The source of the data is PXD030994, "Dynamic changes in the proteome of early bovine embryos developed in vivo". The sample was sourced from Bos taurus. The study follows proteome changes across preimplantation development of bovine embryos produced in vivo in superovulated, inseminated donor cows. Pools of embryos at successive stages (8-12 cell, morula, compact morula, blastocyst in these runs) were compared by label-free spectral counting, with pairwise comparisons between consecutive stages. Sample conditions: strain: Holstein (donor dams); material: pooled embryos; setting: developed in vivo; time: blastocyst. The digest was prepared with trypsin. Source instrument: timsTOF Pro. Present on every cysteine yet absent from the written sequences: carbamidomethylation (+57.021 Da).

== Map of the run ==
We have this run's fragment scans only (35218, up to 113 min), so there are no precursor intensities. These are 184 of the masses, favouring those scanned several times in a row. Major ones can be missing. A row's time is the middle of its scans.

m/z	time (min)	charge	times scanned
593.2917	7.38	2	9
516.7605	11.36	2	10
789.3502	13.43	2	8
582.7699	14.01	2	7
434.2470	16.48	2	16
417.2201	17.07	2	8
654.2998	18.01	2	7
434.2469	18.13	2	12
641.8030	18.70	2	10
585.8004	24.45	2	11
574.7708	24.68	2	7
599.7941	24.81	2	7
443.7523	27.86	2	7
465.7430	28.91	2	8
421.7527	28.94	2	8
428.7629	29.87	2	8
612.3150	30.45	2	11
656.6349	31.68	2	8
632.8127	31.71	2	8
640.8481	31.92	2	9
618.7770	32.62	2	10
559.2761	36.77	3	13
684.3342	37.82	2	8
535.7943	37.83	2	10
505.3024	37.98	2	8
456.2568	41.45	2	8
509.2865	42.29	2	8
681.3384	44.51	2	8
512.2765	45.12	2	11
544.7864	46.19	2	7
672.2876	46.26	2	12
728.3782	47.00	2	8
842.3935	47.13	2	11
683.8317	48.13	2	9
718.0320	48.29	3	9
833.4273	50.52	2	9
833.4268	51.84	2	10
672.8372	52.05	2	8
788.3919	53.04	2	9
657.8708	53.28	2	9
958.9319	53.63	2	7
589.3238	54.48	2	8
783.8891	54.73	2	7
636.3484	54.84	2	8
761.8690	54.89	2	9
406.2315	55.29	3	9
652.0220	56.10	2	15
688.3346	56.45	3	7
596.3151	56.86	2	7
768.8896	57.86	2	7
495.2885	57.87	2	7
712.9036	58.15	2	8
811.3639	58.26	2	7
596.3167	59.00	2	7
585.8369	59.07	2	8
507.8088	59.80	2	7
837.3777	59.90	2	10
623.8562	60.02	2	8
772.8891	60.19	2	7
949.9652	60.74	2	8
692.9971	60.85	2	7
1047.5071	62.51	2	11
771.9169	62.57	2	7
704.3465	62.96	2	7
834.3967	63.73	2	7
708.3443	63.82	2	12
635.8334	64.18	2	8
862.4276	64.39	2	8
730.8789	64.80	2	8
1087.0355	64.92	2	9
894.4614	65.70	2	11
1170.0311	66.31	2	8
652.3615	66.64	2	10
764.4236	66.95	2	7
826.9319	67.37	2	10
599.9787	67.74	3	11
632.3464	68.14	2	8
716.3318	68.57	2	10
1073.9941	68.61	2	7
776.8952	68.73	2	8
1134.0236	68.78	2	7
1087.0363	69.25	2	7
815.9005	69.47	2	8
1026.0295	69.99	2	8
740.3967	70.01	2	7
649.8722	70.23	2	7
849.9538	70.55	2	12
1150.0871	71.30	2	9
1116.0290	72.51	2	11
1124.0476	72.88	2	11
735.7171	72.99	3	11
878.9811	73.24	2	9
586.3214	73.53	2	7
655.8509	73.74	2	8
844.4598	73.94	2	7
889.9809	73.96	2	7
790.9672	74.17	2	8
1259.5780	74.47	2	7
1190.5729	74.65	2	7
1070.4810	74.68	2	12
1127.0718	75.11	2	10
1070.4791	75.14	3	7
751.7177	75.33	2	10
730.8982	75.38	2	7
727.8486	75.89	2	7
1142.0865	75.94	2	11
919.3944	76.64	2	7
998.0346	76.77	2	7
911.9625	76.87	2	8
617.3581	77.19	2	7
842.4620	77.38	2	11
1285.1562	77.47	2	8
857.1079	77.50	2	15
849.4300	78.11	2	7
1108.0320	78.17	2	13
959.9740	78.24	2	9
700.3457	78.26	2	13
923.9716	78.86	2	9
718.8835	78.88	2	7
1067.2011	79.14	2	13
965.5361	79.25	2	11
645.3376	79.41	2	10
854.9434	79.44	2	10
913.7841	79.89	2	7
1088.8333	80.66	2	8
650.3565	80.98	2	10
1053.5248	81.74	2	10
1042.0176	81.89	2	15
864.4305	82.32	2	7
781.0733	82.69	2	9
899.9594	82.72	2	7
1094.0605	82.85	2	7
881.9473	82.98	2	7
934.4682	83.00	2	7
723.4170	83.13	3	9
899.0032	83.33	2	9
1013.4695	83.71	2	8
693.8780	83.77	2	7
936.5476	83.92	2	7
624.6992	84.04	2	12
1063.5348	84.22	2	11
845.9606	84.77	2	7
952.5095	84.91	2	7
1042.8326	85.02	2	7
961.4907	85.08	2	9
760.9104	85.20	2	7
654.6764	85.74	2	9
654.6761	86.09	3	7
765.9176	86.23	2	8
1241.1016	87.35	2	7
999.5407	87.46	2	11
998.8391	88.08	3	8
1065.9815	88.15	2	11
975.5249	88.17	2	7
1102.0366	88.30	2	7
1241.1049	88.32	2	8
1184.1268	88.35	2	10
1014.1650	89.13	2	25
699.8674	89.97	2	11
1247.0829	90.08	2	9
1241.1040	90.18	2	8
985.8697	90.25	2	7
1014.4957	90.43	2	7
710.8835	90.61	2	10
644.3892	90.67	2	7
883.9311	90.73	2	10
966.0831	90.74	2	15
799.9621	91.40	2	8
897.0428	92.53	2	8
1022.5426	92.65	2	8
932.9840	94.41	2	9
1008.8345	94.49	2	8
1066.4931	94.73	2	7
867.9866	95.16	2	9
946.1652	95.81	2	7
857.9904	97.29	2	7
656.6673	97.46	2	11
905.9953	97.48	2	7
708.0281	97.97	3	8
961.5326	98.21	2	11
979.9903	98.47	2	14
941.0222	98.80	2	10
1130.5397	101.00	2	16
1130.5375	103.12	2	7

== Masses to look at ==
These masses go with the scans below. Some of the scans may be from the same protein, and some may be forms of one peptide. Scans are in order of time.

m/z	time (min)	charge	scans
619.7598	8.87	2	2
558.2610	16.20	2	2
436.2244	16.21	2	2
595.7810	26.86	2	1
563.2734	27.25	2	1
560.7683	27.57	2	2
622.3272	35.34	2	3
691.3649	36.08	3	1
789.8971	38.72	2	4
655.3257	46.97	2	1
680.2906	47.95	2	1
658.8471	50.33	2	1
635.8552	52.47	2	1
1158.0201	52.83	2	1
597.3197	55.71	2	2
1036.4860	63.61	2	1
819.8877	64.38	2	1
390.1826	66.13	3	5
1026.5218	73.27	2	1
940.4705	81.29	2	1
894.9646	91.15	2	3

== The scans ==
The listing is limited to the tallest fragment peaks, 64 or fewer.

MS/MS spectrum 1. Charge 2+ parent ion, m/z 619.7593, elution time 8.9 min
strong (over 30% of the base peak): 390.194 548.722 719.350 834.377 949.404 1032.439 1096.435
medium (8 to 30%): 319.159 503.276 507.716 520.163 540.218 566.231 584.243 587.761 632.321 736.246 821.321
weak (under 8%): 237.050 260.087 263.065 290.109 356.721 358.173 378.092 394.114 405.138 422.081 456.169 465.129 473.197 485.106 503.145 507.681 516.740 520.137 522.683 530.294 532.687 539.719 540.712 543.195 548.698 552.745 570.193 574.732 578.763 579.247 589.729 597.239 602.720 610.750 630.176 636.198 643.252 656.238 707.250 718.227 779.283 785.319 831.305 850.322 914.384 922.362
Putative peptide: AAM[Oxidation]DDSEIAGDK
Confidence in the match: very high
Alternative assignments: none
Protein: MICOS complex subunit MIC60 (IMMT, F1MXX0)
Ions assigned: int M[Oxidation]D (263.065), y3 (319.159), int M[Oxidation]DD (378.092), y4 (390.194), b4 (405.138), b5-CH4SO (456.169), y5 (503.276), b5 (520.163), y10-H2O²⁺ (539.719), y10²⁺ (548.722), y11²⁺ (584.243), precursor-CH4SO²⁺ (587.761), precursor-H2O²⁺ (610.750), y6 (632.321), b7-H2O (718.227), y7 (719.350), b7 (736.246), b8-CH4SO (785.319), b8-H2O (831.305), y8 (834.377), y9 (949.404), y10-CH4SO (1032.439), y10 (1096.435)

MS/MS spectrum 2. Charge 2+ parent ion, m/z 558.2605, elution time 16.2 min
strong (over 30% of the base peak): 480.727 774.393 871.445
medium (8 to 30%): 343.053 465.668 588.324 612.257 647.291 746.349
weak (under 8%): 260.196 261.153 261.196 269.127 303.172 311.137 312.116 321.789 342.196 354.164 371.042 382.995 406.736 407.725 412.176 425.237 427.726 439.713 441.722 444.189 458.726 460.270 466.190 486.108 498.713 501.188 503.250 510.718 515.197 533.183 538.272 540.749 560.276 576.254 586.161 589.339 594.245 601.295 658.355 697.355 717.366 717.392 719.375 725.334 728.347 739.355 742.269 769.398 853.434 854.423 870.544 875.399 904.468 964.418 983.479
Putative peptide: DEPGEQAELK
Confidence in the match: very high
Alternative assignments: none
Protein: Hypoxia up-regulated protein 1 (HYOU1, A0A3Q1MJM1)
Ions assigned: y2 (260.196), int PGEQ (412.176), y4 (460.270), y5 (588.324), int PGEQAE (612.257), y6 (717.366), y7 (774.393), y8-H2O (853.434), y8-NH3 (854.423), y8 (871.445), y9-NH3 (983.479)

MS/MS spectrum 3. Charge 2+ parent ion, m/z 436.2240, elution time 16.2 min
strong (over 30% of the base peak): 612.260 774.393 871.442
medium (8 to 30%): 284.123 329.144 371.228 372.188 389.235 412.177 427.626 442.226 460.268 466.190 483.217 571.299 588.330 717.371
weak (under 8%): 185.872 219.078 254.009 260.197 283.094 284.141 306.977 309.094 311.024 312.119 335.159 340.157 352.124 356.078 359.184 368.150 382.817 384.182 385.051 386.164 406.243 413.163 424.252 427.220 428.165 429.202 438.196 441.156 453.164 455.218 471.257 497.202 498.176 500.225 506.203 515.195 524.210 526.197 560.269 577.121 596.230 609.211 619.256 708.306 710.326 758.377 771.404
Relative to scan 2, this peptide measures about 244.07 Da lighter. The peaks in common include scan 2's y2, y4, y5, y6 and y7.
Putative peptide: PGEQAELK
Confidence in the match: very high
Alternative assignments: none
Protein: Hypoxia up-regulated protein 1 (HYOU1, A0A3Q1MJM1)
Ions assigned: y2 (260.197), b3 (284.123), int EQA (329.144), y6²⁺ (359.184), y3-H2O (371.228), a4 (384.182), int GEQA (386.164), y3 (389.235), b4 (412.177), precursor-H2O²⁺ (427.220), int QAEL (442.226), a5 (455.218), y4 (460.268), b5-NH3 (466.190), b5 (483.217), y5-NH3 (571.299), y5 (588.330), b6 (612.260), b7-NH3 (708.306), y6 (717.371), y7 (774.393), precursor (871.442)

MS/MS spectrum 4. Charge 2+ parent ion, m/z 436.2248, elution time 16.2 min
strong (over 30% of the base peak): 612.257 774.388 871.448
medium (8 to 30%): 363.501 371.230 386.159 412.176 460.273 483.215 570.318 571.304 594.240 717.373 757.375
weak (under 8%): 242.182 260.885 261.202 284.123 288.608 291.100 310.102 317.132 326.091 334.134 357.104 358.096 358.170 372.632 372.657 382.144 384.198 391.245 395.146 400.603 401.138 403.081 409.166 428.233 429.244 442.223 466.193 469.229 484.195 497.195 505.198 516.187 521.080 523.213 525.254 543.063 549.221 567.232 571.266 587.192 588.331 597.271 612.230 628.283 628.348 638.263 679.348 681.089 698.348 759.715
The same precursor as scan 3 and at about the same time. Shared peaks include scan 3's b3, b4, b5, b6, y4, y5, y6 and y7.
Putative peptide: PGEQAELK
Confidence in the match: very high
Alternative assignments: none
Protein: Hypoxia up-regulated protein 1 (HYOU1, A0A3Q1MJM1)
Ions assigned: b3 (284.123), y3-H2O (371.230), b4 (412.176), int QAEL (442.223), y4 (460.273), b5-NH3 (466.193), b5 (483.215), y5-H2O (570.318), y5-NH3 (571.304), y5 (588.331), b6-H2O (594.240), b6 (612.257), y6 (717.373), y7-NH3 (757.375), y7 (774.388), precursor (871.448)

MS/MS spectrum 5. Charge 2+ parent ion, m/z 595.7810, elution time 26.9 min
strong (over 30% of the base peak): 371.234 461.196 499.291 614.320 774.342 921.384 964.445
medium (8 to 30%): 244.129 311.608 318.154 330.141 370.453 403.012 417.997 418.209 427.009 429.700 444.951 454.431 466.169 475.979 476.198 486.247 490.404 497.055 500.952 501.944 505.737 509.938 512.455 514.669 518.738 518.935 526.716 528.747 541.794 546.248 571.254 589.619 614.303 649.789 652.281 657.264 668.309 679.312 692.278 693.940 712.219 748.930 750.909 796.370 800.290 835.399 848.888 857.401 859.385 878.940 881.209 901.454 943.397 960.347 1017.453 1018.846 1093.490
Putative peptide: VGLM[Oxidation]CDGAPVR
Confidence in the match: very high
Alternative assignments: none
Protein: Aminomethyltransferase, mitochondrial (AMT, P25285)
Ions assigned: y3 (371.234), y8²⁺ (461.196), y5 (499.291), y10²⁺ (546.248), y6 (614.320), b6 (692.278), y7 (774.342), y8 (921.384), y9-NH3 (1017.453)

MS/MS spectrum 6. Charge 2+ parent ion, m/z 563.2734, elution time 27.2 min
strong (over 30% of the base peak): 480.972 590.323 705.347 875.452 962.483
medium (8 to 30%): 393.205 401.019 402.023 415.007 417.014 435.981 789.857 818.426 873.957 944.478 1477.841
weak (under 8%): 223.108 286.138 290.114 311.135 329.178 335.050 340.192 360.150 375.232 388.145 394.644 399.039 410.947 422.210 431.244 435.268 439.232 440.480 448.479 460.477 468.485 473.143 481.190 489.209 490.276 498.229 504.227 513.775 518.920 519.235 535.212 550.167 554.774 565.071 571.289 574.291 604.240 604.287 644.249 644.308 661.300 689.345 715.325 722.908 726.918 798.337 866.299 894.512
Putative peptide: YSGLDSQLSR
Confidence in the match: very high
Alternative assignments: none
Protein: Synaptobrevin homolog YKT6 (YKT6, Q3T000)
Ions assigned: a2 (223.108), int GLD (286.138), b3-H2O (290.114), int SQL (329.178), y3 (375.232), y5 (590.323), y6 (705.347), y7 (818.426), y8 (875.452), y9-H2O (944.478), y9 (962.483)

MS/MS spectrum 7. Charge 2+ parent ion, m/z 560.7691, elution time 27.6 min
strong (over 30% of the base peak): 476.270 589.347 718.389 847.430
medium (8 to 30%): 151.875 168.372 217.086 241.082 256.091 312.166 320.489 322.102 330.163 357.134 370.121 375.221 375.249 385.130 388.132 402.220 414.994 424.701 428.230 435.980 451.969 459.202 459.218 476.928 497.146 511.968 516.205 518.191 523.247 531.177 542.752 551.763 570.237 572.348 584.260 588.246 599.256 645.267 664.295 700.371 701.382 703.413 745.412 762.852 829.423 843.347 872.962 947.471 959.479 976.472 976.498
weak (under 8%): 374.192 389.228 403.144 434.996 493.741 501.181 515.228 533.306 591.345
Putative peptide: GSEEELTDIK
Confidence in the match: very high
Alternative assignments: none
Protein: DnaJ homolog subfamily C member 9 (DNAJC9, A0A3Q1NAY5)
Ions assigned: b3-H2O (256.091), int LTD (330.163), int EEE-H2O (370.121), y3 (375.221), b4-H2O (385.130), int EEE (388.132), b4 (403.144), int ELTD (459.202), y4 (476.270), y9-H2O²⁺ (523.247), precursor-H2O²⁺ (551.763), y5 (589.347), b6 (645.267), y6-H2O (700.371), y6 (718.389), y7-H2O (829.423), y7 (847.430), y8 (976.472)

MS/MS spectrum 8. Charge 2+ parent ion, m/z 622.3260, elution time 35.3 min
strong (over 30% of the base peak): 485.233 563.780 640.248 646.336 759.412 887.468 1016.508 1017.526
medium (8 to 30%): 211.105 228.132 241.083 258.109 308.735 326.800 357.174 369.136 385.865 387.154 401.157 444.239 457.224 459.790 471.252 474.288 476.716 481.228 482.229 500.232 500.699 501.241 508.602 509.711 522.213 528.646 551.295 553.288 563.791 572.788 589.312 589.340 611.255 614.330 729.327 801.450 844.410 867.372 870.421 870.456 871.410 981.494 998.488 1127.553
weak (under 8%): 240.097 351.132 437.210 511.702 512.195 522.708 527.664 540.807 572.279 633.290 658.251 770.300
Putative peptide: VQEQLGDDVIK
Confidence in the match: very high
Alternative assignments: none
Protein: Phosphomannomutase 2 (PMM2, Q3SZJ9)
Ions assigned: b2-NH3 (211.105), b2 (228.132), b3 (357.174), y8²⁺ (444.239), y4 (474.288), b4 (485.233), y10-H2O²⁺ (563.791), y5-NH3 (572.279), y10²⁺ (572.788), y5 (589.312), y6 (646.336), y7 (759.412), b8-H2O (867.372), y8-NH3 (870.456), y8 (887.468), y9-H2O (998.488), y9 (1016.508), y10-NH3 (1127.553)

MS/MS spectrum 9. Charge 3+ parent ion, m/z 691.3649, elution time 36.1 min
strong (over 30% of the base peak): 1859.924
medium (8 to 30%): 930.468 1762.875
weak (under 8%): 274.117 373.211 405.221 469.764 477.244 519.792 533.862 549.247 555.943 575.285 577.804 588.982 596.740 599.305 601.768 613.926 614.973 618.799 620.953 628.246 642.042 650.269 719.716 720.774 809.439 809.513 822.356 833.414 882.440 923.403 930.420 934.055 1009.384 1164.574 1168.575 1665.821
Putative peptide: VIPPPGQTEDTKPIPEPEK
Confidence in the match: high
Alternative assignments: none
Protein: Hypoxia up-regulated protein 1 (HYOU1, A0A3Q1MJM1)
Ions assigned: y7²⁺ (405.221), int PPPGQ (477.244), y9²⁺ (519.792), y5 (599.305), y7 (809.439), y15²⁺ (833.414), y17²⁺ (930.468), y15 (1665.821), y16 (1762.875), y17 (1859.924)

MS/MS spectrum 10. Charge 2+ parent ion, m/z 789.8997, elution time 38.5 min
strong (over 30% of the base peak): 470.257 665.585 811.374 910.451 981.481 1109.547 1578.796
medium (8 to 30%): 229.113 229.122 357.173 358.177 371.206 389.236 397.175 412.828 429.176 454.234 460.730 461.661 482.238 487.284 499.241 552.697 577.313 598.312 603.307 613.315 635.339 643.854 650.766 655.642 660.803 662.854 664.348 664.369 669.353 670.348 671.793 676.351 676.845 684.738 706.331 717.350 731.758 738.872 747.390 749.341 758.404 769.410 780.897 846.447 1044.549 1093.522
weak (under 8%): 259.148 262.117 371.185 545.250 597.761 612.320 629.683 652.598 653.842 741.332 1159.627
Putative peptide: VEQLQAVM[Oxidation]SSTLEK
Confidence in the match: very high
Alternative assignments: none
Protein: WD repeat-containing protein 18 (WDR18, Q3SZD4)
Ions assigned: b2 (229.122), b3 (357.173), y3 (389.236), b4 (470.257), y9-H2O²⁺ (482.238), y5 (577.313), b5 (598.312), y11-NH3²⁺ (603.307), y6 (664.348), b6 (669.353), precursor-H2O²⁺ (780.897), y7 (811.374), y8-CH4SO (846.447), y8 (910.451), y9 (981.481), y10 (1109.547), precursor (1578.796)

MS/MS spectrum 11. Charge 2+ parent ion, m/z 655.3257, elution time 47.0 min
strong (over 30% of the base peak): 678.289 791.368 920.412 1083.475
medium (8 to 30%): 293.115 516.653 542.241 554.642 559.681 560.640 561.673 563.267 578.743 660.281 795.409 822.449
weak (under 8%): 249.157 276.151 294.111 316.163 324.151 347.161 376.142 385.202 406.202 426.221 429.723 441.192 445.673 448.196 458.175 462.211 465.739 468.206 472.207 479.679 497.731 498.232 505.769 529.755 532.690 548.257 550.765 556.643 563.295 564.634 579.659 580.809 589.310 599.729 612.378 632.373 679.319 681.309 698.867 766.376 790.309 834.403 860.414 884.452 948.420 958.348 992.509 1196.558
Putative peptide: LLYEIDTGEEK
Confidence in the match: very high
Alternative assignments: none
Protein: Heat shock 70 kDa protein 14 (HSPA14, Q2YDD0)
Ions assigned: y2 (276.151), y4 (462.211), y9²⁺ (542.241), y5 (563.267), b5 (632.373), y6-H2O (660.281), y6 (678.289), y7 (791.368), y8 (920.412), y9 (1083.475), y10 (1196.558)

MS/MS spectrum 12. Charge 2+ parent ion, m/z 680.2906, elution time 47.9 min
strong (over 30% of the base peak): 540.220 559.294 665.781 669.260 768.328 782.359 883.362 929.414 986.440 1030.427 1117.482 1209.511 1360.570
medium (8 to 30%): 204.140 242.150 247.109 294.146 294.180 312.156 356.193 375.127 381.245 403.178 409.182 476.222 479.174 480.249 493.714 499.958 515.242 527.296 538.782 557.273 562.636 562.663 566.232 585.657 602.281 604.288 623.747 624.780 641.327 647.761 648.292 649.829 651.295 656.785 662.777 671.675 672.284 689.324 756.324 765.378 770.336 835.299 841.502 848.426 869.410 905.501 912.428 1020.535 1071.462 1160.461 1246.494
Putative peptide: LSEFDVEMSM[Oxidation]R
Confidence in the match: high
Alternative assignments: none
Protein: Thimet oligopeptidase (THOP1, Q1JPJ8)
Ions assigned: b3-H2O (312.156), y3 (409.182), y4-CH4SO (476.222), y4 (540.220), y10²⁺ (623.747), precursor-CH4SO²⁺ (648.292), y5 (669.260), y6 (768.328), y7 (883.362), y8 (1030.427), y10 (1246.494)

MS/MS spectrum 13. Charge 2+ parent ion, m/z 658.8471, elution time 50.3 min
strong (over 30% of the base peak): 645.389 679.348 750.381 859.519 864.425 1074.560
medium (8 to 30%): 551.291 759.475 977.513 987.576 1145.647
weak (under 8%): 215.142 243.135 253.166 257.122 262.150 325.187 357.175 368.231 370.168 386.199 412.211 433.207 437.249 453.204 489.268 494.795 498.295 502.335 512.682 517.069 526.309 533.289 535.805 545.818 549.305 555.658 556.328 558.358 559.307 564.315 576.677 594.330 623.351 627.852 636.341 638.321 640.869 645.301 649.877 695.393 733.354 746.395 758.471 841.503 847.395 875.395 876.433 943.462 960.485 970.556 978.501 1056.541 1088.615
Putative peptide: ELPINAQNYVR
Confidence in the match: very high
Alternative assignments: none
Protein: Adenylosuccinate synthetase isozyme 2 (ADSS2, A7MBG0)
Ions assigned: a2 (215.142), b2 (243.135), int PIN (325.187), y3 (437.249), y8²⁺ (489.268), b5-H2O (549.305), y4 (551.291), y10²⁺ (594.330), int PINAQN (638.321), y5 (679.348), y6-NH3 (733.354), y6 (750.381), y7-NH3 (847.395), y7 (864.425), y8-NH3 (960.485), y8 (977.513), y9 (1074.560)
Looks chimeric with: AVGTQTLSGAGLLK [z=2] - y6 (558.358), y7 (645.389), y8 (758.471), y9 (859.519), y10 (987.576), y12 (1145.647)

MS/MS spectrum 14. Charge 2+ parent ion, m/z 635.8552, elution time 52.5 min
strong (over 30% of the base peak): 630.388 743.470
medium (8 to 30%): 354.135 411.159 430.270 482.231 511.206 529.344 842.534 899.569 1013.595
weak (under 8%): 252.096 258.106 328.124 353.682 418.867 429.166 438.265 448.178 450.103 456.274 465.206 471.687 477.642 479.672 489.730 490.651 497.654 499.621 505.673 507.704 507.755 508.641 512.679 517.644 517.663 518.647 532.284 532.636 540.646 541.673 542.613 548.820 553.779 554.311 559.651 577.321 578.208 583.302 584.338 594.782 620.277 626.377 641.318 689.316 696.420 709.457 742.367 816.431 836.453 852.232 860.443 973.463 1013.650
Putative peptide: EQNGVLTVAALR
Confidence in the match: very high
Alternative assignments: none
Protein: ubiquitinyl hydrolase 1 (OTUD6B, A0AAA9TEN1)
Ions assigned: b2 (258.106), b3-H2O (354.135), b4-H2O (411.159), b4 (429.166), y4 (430.270), b5-NH3 (511.206), y5 (529.344), y6 (630.388), b6 (641.318), b7 (742.367), y7 (743.470), y8 (842.534), y9 (899.569), y10 (1013.595)

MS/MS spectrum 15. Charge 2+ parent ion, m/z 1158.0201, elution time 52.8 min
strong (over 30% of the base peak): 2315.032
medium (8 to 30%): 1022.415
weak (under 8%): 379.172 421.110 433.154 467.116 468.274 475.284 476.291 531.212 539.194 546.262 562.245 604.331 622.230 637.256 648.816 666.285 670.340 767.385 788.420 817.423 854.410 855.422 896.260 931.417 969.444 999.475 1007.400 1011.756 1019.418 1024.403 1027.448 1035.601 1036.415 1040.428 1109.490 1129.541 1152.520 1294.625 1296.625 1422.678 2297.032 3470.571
Putative peptide: VYDCVGAQEPQDVSYENTLK
Confidence in the match: high
Alternative assignments: none
Protein: Thimet oligopeptidase (THOP1, Q1JPJ8)
Ions assigned: y4 (475.284), y5 (604.331), b5 (637.256), y6 (767.385), y7 (854.410), y17²⁺ (969.444), b9 (1022.415), y12 (1422.678), precursor (2315.032)

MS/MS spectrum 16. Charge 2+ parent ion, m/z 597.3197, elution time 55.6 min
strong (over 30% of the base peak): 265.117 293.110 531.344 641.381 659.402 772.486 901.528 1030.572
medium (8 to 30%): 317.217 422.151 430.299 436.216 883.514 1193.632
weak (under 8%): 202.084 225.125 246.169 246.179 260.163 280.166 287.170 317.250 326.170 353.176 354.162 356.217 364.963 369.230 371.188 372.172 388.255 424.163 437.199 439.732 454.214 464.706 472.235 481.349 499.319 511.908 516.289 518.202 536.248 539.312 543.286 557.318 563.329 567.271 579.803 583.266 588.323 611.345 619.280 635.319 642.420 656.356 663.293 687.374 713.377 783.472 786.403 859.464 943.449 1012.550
Putative peptide: YEELRVTAGR
Confidence in the match: low
Alternative assignments: none
Protein: Keratin 6A (KRT6B, A0AAF6ZD56) (or a close relative), if the peptide is right
Ions assigned: a2 (265.117), b2 (293.110), b3 (422.151), precursor-H2O²⁺ (588.323), y6-H2O (641.381), y6 (659.402), y7 (772.486), y8-H2O (883.514), y8 (901.528), y9-H2O (1012.550), y9 (1030.572), precursor (1193.632)

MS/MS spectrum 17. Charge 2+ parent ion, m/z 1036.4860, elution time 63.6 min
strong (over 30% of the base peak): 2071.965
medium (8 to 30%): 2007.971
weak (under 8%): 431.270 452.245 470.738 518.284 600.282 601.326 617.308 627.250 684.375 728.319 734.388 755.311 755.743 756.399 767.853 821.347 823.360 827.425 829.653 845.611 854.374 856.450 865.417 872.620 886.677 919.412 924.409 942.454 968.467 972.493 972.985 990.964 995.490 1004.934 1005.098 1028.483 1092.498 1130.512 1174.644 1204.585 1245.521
Putative peptide: LLGFSTHADYVLEM[Oxidation]NM[Oxidation]AK
Confidence in the match: high
Alternative assignments: none
Protein: Thimet oligopeptidase (THOP1, Q1JPJ8)
Ions assigned: b4 (431.270), b5 (518.284), b6-H2O (601.326), y6 (755.311), b7 (756.399), y14²⁺ (821.347), b8 (827.425), b16-NH3²⁺ (919.412), b9 (942.454), y9 (1130.512), b11 (1204.585), y10 (1245.521), precursor (2071.965)

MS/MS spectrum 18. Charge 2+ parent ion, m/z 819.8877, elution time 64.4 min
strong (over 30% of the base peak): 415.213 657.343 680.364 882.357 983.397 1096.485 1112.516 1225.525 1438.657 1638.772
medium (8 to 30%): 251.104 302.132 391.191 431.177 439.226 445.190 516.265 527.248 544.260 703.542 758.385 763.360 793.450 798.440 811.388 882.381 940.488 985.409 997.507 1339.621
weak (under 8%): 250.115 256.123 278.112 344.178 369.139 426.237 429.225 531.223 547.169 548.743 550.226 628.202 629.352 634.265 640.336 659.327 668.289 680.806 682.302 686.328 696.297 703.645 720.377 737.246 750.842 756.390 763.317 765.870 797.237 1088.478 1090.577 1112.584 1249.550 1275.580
Putative peptide: LSYYDGM[Oxidation]IQLTYR
Confidence in the match: very high
Alternative assignments: none
Protein: Cation-independent mannose-6-phosphate receptor (IGF2R, P08169)
Ions assigned: y3 (439.226), b4 (527.248), y5 (680.364), y12²⁺ (763.360), y6 (793.450), precursor-NH3²⁺ (811.388), y7 (940.488), y8 (997.507), y9 (1112.516), y10 (1275.580), y11 (1438.657), precursor (1638.772)

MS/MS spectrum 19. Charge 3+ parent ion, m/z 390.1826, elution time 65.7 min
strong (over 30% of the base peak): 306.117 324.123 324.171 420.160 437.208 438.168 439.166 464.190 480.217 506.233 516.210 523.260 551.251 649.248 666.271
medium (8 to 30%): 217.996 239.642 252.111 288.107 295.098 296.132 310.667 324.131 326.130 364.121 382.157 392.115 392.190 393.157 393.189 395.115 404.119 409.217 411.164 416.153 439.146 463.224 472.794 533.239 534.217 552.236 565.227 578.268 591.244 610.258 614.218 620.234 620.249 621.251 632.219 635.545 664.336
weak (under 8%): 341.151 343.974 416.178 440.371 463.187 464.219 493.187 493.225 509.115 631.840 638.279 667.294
Putative peptide: no reliable match

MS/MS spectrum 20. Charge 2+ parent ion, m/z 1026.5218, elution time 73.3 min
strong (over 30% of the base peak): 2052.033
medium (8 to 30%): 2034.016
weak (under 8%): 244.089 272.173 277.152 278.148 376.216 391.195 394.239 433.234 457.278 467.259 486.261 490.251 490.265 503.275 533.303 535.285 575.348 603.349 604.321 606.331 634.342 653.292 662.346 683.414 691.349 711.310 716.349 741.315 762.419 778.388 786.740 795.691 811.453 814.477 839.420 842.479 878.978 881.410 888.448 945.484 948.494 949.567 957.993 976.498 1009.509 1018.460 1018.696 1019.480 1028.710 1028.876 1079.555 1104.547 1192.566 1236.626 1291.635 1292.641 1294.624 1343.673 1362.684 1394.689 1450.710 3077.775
Putative peptide: YLVGGLGTVDEGLSSTENLK
Confidence in the match: very high
Alternative assignments: none
Protein: Testis-expressed protein 10 (TEX10, F1MND3)
Ions assigned: b2 (277.152), b3 (376.216), b4 (433.234), y4-NH3 (486.261), b5 (490.265), y4 (503.275), a6 (575.348), b6 (603.349), y5 (604.321), y6 (691.349), y14-H2O²⁺ (716.349), y7 (778.388), b9-H2O (842.479), y18²⁺ (888.448), y9 (948.494), b11 (1104.547), y11 (1192.566), y12 (1291.635), y12 13C (1292.641), b14-H2O (1343.673), precursor (2052.033)

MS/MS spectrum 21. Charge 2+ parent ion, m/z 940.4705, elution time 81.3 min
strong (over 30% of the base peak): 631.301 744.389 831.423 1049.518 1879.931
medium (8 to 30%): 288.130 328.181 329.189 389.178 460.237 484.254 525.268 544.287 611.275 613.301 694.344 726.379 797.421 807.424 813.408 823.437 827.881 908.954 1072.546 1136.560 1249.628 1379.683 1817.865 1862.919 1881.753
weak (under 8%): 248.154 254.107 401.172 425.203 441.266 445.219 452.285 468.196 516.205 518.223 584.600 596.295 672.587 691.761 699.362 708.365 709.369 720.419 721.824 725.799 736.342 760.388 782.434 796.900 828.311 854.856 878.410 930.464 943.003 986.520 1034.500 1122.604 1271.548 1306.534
Putative peptide: TWTLELSPELVSM[Oxidation]TTR
Confidence in the match: high
Alternative assignments: none
Protein: Nucleoporin 205 (NUP205, A0A3Q1N4S4)
Ions assigned: b2 (288.130), b3 (389.178), b4-H2O (484.254), y9²⁺ (525.268), y5 (611.275), b5-H2O (613.301), b5 (631.301), b6-H2O (726.379), b6 (744.389), y14²⁺ (796.900), b7-H2O (813.408), y7 (823.437), b7 (831.423), y9 (1049.518), y10-CH4SO (1072.546), y10 (1136.560), y11 (1249.628), precursor (1879.931)

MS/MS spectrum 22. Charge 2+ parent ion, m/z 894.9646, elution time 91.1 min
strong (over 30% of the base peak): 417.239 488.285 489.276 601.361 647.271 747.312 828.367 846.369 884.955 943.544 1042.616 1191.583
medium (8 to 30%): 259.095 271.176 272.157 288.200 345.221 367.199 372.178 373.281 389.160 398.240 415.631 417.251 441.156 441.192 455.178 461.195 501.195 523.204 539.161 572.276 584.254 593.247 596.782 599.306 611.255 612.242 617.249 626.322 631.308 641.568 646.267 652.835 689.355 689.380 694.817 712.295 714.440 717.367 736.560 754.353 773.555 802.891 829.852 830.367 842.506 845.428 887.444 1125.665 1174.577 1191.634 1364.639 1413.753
Putative peptide: TSEAEQTVTQILAELR
Confidence in the match: very high
Alternative assignments: none
Protein: Coiled-coil domain containing 186 (CCDC186, F1MFA7)
Ions assigned: y2-NH3 (271.176), y2 (288.200), b4 (389.160), y3 (417.251), y4 (488.285), y5 (601.361), b6 (646.267), y6 (714.440), b7 (747.312), b8-H2O (828.367), y7 (842.506), b8 (846.369), y8 (943.544), y9 (1042.616), y10-H2O (1125.665)

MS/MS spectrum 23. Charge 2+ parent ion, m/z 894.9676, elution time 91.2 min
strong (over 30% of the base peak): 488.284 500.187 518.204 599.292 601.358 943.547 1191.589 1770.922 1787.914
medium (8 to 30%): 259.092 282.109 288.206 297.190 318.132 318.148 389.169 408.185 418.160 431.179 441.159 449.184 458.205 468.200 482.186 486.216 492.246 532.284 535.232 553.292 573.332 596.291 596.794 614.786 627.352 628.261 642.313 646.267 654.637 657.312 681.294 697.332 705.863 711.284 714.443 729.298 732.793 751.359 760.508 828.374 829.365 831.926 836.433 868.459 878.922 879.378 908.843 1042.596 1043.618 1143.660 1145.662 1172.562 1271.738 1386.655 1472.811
Same precursor as scan 22 and at about the same time. Shared peaks include that scan's b4, b6, y2, y4, y5, y6 and y8.
Putative peptide: TSEAEQTVTQILAELR
Confidence in the match: very high
Alternative assignments: none
Protein: Coiled-coil domain containing 186 (CCDC186, F1MFA7)
Ions assigned: y2 (288.206), b3 (318.132), b4 (389.169), y4 (488.284), b5 (518.204), y5 (601.358), y11-H2O²⁺ (627.352), b6-H2O (628.261), b6 (646.267), y6 (714.443), b7-H2O (729.298), b8-H2O (828.374), b8-NH3 (829.365), y8 (943.547), y10 (1143.660), y11 (1271.738)

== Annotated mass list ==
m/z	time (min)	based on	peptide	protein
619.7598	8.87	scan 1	AAM[Oxidation]DDSEIAGDK	IMMT
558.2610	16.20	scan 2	DEPGEQAELK	HYOU1
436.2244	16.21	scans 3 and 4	PGEQAELK	HYOU1
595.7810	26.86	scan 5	VGLM[Oxidation]CDGAPVR	AMT
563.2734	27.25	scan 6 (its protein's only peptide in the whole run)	YSGLDSQLSR	YKT6 (rests on one peptide)
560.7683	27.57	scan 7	GSEEELTDIK	DNAJC9
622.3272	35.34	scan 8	VQEQLGDDVIK	PMM2
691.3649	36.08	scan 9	VIPPPGQTEDTKPIPEPEK	HYOU1
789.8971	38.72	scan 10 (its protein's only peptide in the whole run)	VEQLQAVM[Oxidation]SSTLEK	WDR18 (rests on one peptide)
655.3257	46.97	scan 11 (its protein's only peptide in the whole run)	LLYEIDTGEEK	HSPA14 (rests on one peptide)
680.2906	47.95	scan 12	LSEFDVEMSM[Oxidation]R	THOP1
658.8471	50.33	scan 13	ELPINAQNYVR	ADSS2
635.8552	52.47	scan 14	EQNGVLTVAALR	OTUD6B
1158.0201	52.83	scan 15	VYDCVGAQEPQDVSYENTLK	THOP1
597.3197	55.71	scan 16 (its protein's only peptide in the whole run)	YEELRVTAGR (uncertain)	KRT6B (or a close relative), if the peptide is right (rests on one peptide)
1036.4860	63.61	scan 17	LLGFSTHADYVLEM[Oxidation]NM[Oxidation]AK	THOP1
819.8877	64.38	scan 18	LSYYDGM[Oxidation]IQLTYR	IGF2R
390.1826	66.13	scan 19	unlabelled	-
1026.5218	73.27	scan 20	YLVGGLGTVDEGLSSTENLK	TEX10
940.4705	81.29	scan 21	TWTLELSPELVSM[Oxidation]TTR	NUP205
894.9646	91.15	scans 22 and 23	TSEAEQTVTQILAELR	CCDC186

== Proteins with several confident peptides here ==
- Scans 2, 3, 4 and 9: 3 peptides of Hypoxia up-regulated protein 1 (HYOU1, A0A3Q1MJM1). These scans cover residues 661-670 and 988-1006 of its 1049 residues.
- Scans 12, 15 and 17: 3 peptides of Thimet oligopeptidase (THOP1, Q1JPJ8). These scans cover residues 47-66, 105-115 and 269-286 of its 687 residues.